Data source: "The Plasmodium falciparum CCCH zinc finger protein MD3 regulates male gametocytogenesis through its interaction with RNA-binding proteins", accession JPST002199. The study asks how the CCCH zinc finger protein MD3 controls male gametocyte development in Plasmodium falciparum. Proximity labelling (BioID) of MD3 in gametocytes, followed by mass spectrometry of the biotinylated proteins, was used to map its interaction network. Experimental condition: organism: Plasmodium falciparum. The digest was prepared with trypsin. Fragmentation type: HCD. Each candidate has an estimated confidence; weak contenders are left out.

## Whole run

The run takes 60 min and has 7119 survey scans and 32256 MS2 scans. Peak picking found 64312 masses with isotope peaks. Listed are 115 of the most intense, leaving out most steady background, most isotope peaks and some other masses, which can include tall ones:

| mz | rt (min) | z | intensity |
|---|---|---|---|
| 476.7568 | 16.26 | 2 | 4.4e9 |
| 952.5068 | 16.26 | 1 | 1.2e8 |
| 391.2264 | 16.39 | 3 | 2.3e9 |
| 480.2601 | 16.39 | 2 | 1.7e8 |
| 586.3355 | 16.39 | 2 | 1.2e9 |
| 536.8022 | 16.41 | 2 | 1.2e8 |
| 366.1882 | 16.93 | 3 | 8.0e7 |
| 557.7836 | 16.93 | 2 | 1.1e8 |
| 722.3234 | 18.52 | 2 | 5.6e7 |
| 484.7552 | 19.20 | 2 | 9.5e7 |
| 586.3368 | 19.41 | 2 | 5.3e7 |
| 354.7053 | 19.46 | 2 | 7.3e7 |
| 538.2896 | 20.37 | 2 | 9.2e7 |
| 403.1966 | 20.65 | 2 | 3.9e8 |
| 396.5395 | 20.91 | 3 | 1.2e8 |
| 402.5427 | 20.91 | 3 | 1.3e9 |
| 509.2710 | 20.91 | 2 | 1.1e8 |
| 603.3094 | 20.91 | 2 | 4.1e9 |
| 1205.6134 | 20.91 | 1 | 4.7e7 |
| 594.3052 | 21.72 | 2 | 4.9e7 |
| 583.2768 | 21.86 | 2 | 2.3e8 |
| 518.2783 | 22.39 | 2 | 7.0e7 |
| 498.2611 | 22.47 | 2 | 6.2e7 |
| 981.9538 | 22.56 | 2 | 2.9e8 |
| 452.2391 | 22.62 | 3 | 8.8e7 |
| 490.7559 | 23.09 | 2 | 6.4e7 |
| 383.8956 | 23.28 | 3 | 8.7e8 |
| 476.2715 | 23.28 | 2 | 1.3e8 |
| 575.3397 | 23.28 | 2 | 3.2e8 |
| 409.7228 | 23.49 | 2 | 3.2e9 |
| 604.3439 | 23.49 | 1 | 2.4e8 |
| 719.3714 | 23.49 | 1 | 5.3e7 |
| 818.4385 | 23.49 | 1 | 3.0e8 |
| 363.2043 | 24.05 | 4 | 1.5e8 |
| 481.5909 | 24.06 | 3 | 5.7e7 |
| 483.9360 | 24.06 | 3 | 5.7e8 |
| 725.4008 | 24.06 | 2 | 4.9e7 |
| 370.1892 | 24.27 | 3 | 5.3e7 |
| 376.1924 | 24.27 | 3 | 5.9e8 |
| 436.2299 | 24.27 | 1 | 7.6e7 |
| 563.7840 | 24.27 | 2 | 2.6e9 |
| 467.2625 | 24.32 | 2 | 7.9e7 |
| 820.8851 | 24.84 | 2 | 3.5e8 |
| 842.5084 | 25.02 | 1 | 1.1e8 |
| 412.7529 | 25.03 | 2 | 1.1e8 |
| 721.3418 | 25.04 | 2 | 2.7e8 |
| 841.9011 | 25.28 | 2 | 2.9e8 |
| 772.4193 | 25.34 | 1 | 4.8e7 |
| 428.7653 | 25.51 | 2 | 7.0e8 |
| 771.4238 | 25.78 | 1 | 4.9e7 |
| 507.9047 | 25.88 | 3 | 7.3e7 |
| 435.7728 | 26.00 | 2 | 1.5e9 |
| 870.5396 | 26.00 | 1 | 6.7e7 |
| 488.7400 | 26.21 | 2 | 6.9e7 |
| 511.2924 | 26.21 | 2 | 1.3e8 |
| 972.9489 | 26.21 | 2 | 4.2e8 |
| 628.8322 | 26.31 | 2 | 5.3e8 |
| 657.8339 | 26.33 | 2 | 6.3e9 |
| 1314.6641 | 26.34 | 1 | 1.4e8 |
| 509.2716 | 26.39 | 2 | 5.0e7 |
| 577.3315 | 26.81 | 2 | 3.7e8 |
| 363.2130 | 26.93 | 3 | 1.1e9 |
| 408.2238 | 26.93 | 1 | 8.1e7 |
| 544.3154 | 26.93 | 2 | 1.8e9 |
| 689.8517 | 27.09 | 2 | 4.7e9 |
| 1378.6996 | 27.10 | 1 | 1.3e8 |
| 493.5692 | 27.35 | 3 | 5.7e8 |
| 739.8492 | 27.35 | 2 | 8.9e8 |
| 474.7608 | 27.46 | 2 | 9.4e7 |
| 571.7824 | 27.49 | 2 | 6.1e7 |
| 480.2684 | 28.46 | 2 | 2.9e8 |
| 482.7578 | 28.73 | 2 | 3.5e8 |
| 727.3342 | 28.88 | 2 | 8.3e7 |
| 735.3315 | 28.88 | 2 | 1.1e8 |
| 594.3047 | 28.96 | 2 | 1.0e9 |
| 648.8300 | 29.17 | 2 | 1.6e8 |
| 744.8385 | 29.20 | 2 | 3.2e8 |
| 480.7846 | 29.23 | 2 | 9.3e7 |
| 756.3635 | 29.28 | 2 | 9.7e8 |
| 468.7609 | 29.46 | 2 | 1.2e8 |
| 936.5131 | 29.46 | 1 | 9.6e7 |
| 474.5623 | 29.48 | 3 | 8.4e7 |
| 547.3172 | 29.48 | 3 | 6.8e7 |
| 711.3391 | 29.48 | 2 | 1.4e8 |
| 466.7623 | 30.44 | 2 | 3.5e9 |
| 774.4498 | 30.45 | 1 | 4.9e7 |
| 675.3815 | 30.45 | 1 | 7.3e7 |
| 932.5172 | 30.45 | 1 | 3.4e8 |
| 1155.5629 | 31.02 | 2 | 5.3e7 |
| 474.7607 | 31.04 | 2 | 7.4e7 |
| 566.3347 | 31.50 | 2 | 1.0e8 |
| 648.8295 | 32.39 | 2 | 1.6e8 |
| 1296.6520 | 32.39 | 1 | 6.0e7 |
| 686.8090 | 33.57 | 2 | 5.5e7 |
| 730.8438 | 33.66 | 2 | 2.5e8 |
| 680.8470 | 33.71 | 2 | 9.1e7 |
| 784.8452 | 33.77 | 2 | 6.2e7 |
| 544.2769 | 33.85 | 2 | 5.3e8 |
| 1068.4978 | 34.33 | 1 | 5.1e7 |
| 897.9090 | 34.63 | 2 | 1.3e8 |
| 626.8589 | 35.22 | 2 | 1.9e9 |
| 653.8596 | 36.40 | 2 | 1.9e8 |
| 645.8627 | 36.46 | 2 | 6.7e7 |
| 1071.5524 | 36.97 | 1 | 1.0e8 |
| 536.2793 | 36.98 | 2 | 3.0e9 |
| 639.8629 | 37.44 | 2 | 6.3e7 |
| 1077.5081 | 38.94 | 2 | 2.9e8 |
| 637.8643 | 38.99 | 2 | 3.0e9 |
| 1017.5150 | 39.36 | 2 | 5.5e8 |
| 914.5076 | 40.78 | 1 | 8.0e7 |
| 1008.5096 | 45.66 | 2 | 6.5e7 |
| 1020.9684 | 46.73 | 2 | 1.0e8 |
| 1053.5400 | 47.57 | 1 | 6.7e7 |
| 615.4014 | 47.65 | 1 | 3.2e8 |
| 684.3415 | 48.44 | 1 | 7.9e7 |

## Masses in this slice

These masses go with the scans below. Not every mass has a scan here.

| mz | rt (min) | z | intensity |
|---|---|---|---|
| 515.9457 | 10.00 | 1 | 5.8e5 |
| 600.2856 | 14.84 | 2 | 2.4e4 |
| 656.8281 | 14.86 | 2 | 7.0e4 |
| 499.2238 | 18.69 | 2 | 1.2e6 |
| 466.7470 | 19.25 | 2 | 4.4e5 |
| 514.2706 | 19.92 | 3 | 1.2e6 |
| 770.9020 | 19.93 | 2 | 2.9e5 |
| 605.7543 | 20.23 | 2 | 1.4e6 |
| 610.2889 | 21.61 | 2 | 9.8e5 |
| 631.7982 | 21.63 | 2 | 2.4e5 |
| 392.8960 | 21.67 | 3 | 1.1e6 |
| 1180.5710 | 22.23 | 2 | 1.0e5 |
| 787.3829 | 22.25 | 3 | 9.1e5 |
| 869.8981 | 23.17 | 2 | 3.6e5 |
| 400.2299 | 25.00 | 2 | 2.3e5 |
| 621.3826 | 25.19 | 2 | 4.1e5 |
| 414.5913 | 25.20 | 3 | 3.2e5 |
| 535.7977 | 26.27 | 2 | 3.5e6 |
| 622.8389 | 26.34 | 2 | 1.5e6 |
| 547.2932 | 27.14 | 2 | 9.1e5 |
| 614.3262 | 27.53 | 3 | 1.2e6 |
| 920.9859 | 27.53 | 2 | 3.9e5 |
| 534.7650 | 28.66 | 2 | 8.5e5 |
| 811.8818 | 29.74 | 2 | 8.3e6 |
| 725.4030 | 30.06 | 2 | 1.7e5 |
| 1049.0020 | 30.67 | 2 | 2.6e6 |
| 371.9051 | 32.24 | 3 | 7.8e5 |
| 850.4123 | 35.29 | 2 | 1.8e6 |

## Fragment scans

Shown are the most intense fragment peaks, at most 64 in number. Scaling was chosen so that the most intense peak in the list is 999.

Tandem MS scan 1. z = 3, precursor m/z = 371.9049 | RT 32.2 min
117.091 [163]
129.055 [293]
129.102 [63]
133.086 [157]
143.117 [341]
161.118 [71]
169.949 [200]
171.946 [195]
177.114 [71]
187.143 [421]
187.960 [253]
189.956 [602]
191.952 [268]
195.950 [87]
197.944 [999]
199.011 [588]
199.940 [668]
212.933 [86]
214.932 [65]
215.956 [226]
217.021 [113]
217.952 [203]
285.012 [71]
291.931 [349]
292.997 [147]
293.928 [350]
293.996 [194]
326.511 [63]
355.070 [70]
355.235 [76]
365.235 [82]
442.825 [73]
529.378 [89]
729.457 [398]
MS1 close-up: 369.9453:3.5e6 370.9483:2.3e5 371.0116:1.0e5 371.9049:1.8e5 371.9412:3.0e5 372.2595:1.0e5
Candidate: no reliable match

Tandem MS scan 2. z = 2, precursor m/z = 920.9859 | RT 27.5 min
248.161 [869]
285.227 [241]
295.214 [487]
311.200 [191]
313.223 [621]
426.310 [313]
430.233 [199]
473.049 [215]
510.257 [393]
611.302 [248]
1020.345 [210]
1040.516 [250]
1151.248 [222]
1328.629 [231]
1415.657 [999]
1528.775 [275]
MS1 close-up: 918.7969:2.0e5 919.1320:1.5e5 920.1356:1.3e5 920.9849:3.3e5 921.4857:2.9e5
Candidate: KAIISSNSTTNLTFDTK (90%)
Fragment ions:
248.161 y2
285.227 a3
295.214 b3-H2O
313.223 b3
426.310 b4
510.257 y4
611.302 y5
1040.516 y9
1328.629 y12
1415.657 y13
1528.775 y14

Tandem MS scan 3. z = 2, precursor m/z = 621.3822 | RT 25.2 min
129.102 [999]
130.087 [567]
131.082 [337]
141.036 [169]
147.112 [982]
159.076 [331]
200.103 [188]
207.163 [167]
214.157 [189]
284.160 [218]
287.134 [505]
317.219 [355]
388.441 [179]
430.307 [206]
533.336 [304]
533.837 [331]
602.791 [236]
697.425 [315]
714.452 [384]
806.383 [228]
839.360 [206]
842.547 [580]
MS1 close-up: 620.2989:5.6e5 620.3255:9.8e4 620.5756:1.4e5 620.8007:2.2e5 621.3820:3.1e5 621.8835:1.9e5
Candidate: SAQLKQGVLGIK (99%)
Fragment ions:
129.102 y1-H2O
130.087 y1-NH3
131.082 a2
147.112 y1
159.076 b2
200.103 int(AQ)
287.134 b3
317.219 y3
430.307 y4
533.837 y10-NH3 2+
697.425 y7-NH3
714.452 y7
842.547 y8

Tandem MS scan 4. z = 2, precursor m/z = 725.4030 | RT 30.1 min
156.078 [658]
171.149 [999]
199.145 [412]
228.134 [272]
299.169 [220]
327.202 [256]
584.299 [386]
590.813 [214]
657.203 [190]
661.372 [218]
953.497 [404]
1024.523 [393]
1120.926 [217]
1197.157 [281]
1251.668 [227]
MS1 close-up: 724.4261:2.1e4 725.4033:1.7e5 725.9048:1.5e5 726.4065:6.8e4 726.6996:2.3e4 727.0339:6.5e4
Candidate: VVAGVANALAHKYH (99%)
Fragment ions:
156.078 y1
171.149 a2
199.145 b2
228.134 int(VAG)
327.202 b4
584.299 y4
590.813 y11 2+
953.497 y8
1024.523 y9
1251.668 y12

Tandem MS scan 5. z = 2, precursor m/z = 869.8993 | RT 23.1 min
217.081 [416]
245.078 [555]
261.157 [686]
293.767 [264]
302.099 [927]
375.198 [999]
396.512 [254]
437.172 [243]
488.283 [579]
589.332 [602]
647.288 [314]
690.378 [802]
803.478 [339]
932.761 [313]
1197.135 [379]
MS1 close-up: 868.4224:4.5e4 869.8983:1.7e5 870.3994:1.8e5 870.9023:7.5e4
Candidate: DEGYNNENITTLNNK (99%)
Fragment ions:
217.081 a2
245.078 b2
261.157 y2
302.099 b3
375.198 y3
488.283 y4
589.332 y5
690.378 y6

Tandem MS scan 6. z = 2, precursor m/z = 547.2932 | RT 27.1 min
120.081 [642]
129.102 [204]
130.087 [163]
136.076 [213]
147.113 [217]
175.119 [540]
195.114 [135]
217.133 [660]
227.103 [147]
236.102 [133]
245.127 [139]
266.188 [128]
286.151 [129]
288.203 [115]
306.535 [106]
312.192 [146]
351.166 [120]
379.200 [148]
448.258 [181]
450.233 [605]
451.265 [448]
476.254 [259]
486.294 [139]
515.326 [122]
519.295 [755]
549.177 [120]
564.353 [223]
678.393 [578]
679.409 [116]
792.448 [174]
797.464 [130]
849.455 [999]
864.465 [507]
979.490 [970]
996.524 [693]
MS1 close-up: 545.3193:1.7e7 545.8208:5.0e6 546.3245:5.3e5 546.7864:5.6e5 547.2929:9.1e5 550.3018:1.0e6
Candidate: PFGNYVIQR (99%)
Fragment ions:
120.081 imm. F
136.076 imm. Y
175.119 y1
217.133 a2
245.127 b2
286.151 y2-NH3
515.326 y4
678.393 y5
849.455 y7
979.490 y8-NH3
996.524 y8

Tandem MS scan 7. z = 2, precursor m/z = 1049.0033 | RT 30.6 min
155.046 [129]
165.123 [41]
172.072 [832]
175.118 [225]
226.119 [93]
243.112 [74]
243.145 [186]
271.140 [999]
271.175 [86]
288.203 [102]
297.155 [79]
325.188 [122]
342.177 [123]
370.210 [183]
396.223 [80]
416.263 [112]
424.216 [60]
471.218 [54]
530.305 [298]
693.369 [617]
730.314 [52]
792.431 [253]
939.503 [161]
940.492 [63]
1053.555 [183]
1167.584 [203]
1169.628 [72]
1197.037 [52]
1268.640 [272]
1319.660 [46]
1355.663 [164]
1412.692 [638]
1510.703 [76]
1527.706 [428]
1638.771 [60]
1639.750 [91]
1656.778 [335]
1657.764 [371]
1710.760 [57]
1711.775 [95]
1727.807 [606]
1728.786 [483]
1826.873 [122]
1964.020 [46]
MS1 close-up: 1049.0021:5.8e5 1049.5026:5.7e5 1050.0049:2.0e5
Candidate: GNVVAEDGSTNNFVYNQIR (99%)
Fragment ions:
155.046 b2-NH3
172.072 b2
175.118 y1
243.145 a3
271.140 b3
271.175 y2-NH3
288.203 y2
370.210 b4
416.263 y3
424.216 b5-NH3
530.305 y4
693.369 y5
792.431 y6
939.503 y7
1053.555 y8
1167.584 y9
1268.640 y10
1355.663 y11
1412.692 y12
1510.703 y13-NH3
1527.706 y13
1638.771 y14-H2O
1639.750 y14-NH3
1656.778 y14
1710.760 y15-NH3
1711.775 y15-NH3 13C
1727.807 y15
1826.873 y16

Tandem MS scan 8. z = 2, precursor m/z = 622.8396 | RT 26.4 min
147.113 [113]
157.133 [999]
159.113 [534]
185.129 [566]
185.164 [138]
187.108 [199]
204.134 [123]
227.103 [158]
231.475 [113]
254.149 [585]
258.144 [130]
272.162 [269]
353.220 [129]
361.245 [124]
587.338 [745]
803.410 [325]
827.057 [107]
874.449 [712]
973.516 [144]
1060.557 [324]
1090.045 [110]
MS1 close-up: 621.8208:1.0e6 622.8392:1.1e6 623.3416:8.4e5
Candidate: ALSVASEPELTK (99%)
Fragment ions:
147.113 y1
157.133 a2
159.113 int(SV-CO)
185.129 b2
187.108 int(SV)
227.103 int(EP)
254.149 b3-H2O
258.144 int(SVA)
272.162 b3
353.220 b4-H2O
361.245 y3
587.338 y5
803.410 y7
874.449 y8
973.516 y9
1060.557 y10

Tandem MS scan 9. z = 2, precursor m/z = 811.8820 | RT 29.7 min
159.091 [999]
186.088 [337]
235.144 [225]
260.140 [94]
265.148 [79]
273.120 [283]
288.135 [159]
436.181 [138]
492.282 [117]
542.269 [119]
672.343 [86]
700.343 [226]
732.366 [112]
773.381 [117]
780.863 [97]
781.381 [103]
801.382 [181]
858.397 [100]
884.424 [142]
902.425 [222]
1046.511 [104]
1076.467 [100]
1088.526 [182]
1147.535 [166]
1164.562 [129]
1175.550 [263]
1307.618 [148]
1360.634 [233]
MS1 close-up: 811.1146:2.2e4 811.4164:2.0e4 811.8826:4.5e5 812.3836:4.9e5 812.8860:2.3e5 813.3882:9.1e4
Candidate: unidentified

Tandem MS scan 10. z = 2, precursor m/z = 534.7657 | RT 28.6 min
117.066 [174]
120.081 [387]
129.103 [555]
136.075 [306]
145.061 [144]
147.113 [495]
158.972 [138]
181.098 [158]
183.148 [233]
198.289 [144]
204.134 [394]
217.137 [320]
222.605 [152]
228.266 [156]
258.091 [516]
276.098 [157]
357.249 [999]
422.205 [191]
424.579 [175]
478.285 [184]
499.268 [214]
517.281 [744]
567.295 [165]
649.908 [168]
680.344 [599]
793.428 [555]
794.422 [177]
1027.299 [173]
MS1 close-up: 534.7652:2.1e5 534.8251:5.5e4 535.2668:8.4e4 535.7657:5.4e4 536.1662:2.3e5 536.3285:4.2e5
Candidate: GSMLYC(cam)PIK (99%)
Fragment ions:
117.066 a2
129.103 y1-H2O
136.075 imm. Y
145.061 b2
147.113 y1
258.091 b3-H2O
276.098 b3
357.249 y3
499.268 y4-H2O
517.281 y4
680.344 y5
793.428 y6

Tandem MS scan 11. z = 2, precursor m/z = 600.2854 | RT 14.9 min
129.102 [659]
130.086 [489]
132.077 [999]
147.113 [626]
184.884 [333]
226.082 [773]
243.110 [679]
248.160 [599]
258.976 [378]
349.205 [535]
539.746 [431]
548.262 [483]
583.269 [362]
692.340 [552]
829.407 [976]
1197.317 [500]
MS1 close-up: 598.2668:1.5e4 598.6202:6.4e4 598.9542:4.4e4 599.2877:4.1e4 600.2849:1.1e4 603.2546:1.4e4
Candidate: NQQHDVETTK (99%)
Fragment ions:
129.102 y1-H2O
130.086 y1-NH3
147.113 y1
226.082 b2-NH3
243.110 b2
248.160 y2
349.205 y3
692.340 y6
829.407 y7

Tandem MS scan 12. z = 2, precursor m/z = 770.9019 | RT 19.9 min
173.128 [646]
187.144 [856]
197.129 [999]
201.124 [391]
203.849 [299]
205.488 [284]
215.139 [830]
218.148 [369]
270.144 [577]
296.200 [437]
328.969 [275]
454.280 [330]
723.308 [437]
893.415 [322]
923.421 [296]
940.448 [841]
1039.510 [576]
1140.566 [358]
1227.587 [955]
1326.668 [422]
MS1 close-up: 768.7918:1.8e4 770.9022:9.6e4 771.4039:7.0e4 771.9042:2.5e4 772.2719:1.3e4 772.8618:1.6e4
Candidate: ITVSTVNNEEHVAK (99%)
Fragment ions:
187.144 a2
197.129 b2-H2O
201.124 y2-NH3
215.139 b2
218.148 y2
296.200 b3-H2O
454.280 y4
923.421 y8-NH3
940.448 y8
1039.510 y9
1140.566 y10
1227.587 y11
1326.668 y12

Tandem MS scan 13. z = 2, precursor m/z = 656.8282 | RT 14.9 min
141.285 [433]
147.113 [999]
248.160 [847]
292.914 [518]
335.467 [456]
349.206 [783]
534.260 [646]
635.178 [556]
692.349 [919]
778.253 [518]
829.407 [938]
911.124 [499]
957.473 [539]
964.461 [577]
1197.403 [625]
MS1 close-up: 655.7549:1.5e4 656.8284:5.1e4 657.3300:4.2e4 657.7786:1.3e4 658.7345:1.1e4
Against scan 11, the neutral mass is about 113.09 Da heavier. The two peak together, so the shorter may have broken off the longer in the ion source. The peaks in common include that scan's y1, y2, y3, y6 and y7.
Candidate: LNQQHDVETTK (99%)
Fragment ions:
147.113 y1
248.160 y2
349.206 y3
534.260 y9-H2O 2+
692.349 y6
829.407 y7
957.473 y8
964.461 b8

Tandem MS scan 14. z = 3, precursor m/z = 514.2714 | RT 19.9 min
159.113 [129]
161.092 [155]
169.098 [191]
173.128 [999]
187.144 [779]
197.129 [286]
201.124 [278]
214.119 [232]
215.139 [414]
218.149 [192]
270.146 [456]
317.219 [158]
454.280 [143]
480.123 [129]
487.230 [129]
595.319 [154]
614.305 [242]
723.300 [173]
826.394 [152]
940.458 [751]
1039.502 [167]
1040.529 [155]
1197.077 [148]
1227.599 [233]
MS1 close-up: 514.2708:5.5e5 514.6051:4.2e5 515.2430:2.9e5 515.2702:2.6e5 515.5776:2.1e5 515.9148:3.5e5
Same neutral mass as scan 12, in a different charge state and at about the same time. Shared peaks include scan 12's b2, y2, y4, y8, y9 and y11.
Candidate: ITVSTVNNEEHVAK (99%)
Fragment ions:
159.113 y3 2+
187.144 a2
197.129 b2-H2O
201.124 y2-NH3
214.119 int(VN)
215.139 b2
218.149 y2
317.219 y3
454.280 y4
614.305 y11 2+
826.394 y7
940.458 y8
1039.502 y9
1227.599 y11

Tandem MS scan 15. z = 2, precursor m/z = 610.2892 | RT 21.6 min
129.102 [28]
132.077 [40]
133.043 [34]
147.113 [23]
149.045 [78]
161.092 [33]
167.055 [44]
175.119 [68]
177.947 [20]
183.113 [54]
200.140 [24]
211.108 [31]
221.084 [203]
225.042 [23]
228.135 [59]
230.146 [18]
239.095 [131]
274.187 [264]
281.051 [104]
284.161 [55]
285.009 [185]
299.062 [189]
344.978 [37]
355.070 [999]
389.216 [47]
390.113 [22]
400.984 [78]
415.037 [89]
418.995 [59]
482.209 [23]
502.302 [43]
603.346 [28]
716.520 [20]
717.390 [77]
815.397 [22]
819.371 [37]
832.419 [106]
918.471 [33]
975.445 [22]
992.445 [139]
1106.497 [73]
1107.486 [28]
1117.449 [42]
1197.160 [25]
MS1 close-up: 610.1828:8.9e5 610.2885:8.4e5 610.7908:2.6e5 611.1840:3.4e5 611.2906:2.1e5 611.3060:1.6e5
Candidate: INC(cam)DNTLDVR (99%)
Fragment ions:
133.043 imm. C(cam)
175.119 y1
200.140 a2
211.108 b2-NH3
228.135 b2
274.187 y2
389.216 y3
502.302 y4
603.346 y5
717.390 y6
815.397 y7-NH3
832.419 y7
992.445 y8
1106.497 y9

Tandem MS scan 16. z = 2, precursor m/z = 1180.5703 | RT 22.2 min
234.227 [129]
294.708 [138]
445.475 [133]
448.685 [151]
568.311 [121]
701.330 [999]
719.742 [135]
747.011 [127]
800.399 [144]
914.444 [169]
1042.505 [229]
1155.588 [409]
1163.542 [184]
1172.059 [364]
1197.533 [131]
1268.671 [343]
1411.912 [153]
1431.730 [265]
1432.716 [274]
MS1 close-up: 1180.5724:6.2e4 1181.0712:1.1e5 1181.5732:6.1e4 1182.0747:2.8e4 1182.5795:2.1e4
Candidate: QNNENSNKYIIQNVPNNNSR (90%)
Fragment ions:
701.330 y6
800.399 y7
914.444 y8
1042.505 y9
1155.588 y10
1172.059 prec-NH3 2+
1268.671 y11
1431.730 y12

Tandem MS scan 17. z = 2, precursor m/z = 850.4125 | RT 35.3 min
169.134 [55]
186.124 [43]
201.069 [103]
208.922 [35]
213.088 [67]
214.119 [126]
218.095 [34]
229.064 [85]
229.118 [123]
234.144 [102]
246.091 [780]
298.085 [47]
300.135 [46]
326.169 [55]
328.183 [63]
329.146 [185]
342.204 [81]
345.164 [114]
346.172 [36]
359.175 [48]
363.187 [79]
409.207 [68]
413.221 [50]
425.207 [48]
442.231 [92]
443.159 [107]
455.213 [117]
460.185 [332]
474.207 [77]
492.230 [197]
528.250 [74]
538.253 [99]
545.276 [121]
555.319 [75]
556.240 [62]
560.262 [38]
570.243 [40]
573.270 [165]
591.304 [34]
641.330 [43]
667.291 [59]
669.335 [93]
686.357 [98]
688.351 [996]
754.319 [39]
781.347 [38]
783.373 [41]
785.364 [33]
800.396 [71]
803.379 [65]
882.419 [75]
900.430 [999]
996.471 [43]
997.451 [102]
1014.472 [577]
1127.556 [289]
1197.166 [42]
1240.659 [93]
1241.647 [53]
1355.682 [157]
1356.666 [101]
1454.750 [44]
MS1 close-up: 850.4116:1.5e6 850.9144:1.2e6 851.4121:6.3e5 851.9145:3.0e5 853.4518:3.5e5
Candidate: MNVDLLNPDPVEESK (99%)
Fragment ions:
186.124 int(NV-CO)
213.088 int(PD)
214.119 int(NV)
218.095 a2
229.064 b2-NH3
229.118 int(DL)
234.144 y2
246.091 b2
326.169 int(PVE)
329.146 int(NVD)
342.204 int(DLL)
345.164 b3
363.187 y3
409.207 int(PDPV)
442.231 int(NVDL)
443.159 b4-NH3
455.213 int(PVEE)
460.185 b4
492.230 y4
538.253 int(PDPVE)
545.276 a5
556.240 b5-NH3
573.270 b5
591.304 y5
667.291 int(PDPVEE)
669.335 b6-NH3
686.357 b6
688.351 y6
783.373 b7-NH3
785.364 y7-H2O
800.396 b7
803.379 y7
882.419 y8-H2O
900.430 y8
996.471 y9-H2O
997.451 y9-NH3
1014.472 y9
1127.556 y10
1240.659 y11
1355.682 y12
1454.750 y13

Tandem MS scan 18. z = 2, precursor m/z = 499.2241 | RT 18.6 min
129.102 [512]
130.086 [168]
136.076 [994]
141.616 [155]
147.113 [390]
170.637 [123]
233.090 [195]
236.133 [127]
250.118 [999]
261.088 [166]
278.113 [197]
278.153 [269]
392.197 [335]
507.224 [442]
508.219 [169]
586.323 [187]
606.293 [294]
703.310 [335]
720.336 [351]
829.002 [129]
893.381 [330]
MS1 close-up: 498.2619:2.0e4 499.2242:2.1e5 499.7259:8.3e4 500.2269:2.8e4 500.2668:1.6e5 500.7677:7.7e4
Candidate: NYNVDNMK (99%)
Fragment ions:
129.102 y1-H2O
130.086 y1-NH3
136.076 imm. Y
147.113 y1
250.118 a2
261.088 b2-NH3
278.113 b2
278.153 y2
392.197 y3
507.224 y4
606.293 y5
703.310 y6-NH3
720.336 y6

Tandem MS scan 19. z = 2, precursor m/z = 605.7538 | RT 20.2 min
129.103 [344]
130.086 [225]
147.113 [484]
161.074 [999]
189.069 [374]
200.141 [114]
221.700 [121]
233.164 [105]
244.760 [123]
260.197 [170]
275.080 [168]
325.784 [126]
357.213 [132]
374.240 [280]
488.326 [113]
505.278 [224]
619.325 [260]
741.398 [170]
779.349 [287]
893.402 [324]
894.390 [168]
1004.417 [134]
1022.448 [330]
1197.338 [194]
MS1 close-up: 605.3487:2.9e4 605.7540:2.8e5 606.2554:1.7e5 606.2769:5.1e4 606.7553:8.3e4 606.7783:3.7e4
Candidate: GMENC(cam)NMNIK (99%)
Fragment ions:
129.103 y1-H2O
130.086 y1-NH3
147.113 y1
161.074 a2
189.069 b2
260.197 y2
275.080 int(NC(cam))
357.213 y3-NH3
374.240 y3
505.278 y4
619.325 y5
779.349 y6
893.402 y7
1004.417 y8-H2O
1022.448 y8

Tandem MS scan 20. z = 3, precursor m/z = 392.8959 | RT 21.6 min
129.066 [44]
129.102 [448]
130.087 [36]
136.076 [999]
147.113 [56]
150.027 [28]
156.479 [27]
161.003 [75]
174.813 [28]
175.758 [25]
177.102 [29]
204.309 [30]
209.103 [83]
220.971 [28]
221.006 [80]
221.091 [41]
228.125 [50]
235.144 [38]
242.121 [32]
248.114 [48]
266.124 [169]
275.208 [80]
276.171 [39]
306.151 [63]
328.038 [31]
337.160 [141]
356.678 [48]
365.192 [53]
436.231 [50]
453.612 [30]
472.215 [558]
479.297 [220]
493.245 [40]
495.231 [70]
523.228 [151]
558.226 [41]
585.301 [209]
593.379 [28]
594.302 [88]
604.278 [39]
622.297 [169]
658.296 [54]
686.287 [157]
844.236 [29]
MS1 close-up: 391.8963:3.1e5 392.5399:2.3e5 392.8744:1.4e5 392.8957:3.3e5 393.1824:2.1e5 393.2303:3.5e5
Candidate: ERADIIGFKK (98%)
Fragment ions:
129.102 y1-H2O
130.087 y1-NH3
147.113 y1
275.208 y2
472.215 b4
479.297 y4
585.301 b5

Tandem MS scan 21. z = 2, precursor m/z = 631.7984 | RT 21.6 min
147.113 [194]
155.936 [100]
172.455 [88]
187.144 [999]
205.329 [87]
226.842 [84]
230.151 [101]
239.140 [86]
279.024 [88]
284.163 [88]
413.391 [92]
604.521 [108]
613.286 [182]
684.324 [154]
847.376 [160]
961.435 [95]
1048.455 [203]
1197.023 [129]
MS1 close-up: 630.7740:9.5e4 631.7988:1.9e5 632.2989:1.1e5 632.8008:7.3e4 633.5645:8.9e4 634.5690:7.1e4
Candidate: TLSNYADYSTK (99%)
Fragment ions:
147.113 y1
187.144 a2
230.151 y2-H2O
284.163 b3-H2O
613.286 y5
684.324 y6
847.376 y7
961.435 y8
1048.455 y9

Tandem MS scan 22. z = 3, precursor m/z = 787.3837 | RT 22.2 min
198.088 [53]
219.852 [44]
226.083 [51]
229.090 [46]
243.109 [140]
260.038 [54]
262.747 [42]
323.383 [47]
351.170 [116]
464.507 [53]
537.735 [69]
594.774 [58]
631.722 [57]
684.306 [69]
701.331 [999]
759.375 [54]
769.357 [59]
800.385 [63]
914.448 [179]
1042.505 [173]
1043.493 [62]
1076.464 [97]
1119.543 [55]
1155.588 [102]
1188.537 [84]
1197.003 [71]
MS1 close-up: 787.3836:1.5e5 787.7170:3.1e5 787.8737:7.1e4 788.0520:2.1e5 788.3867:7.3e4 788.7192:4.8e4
Same neutral mass as scan 16, at another charge and at about the same time. Shared peaks include that scan's y6, y8, y9 and y10.
Candidate: QNNENSNKYIIQNVPNNNSR (90%)
Fragment ions:
226.083 b2-NH3
243.109 b2
351.170 y6 2+
537.735 b9-H2O 2+
594.774 b10-NH3 2+
684.306 y6-NH3
701.331 y6
914.448 y8
1042.505 y9
1155.588 y10
1188.537 b10-NH3

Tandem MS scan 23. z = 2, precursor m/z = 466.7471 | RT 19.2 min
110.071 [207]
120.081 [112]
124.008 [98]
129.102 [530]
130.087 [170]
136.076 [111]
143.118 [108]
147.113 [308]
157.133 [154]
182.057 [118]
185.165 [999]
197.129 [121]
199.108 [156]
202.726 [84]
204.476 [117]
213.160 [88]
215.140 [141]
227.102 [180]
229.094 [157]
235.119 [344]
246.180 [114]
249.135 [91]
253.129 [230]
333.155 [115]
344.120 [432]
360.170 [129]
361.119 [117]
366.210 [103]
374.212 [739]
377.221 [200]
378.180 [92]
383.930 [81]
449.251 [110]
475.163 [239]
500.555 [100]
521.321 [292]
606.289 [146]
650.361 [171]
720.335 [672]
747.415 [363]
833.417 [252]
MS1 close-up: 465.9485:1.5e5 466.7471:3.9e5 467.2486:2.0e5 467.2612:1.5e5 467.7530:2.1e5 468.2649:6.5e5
Candidate: VINNDMVK (99%)
Fragment ions:
129.102 y1-H2O
130.087 y1-NH3
147.113 y1
185.165 a2
213.160 b2
246.180 y2
344.120 int(NND)
361.119 int(NDM)
377.221 y3
475.163 int(NNDM)
606.289 y5
720.335 y6
833.417 y7

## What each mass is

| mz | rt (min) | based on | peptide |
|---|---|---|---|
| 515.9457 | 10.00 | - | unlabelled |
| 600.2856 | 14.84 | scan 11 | NQQHDVETTK |
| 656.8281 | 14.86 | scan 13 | LNQQHDVETTK |
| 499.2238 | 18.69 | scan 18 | NYNVDNMK |
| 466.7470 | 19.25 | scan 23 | VINNDMVK |
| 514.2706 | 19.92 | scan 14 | ITVSTVNNEEHVAK |
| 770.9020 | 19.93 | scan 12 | ITVSTVNNEEHVAK |
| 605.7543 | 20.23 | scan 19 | GMENC(cam)NMNIK |
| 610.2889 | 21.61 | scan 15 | INC(cam)DNTLDVR |
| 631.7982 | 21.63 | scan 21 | TLSNYADYSTK |
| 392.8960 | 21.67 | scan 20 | ERADIIGFKK |
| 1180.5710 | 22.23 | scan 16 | QNNENSNKYIIQNVPNNNSR |
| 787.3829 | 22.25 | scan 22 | QNNENSNKYIIQNVPNNNSR |
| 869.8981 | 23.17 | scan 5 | DEGYNNENITTLNNK |
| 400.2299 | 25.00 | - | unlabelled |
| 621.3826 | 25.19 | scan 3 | SAQLKQGVLGIK |
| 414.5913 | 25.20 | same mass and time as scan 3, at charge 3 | SAQLKQGVLGIK |
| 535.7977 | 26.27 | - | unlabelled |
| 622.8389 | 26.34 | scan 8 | ALSVASEPELTK |
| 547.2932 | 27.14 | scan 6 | PFGNYVIQR |
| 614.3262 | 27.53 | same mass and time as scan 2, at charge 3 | KAIISSNSTTNLTFDTK |
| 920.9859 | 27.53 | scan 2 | KAIISSNSTTNLTFDTK |
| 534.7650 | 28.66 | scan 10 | GSMLYC(cam)PIK |
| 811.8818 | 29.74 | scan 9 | unlabelled |
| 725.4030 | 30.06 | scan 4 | VVAGVANALAHKYH |
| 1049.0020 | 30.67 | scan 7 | GNVVAEDGSTNNFVYNQIR |
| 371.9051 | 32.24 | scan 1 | unlabelled |
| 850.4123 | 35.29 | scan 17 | MNVDLLNPDPVEESK |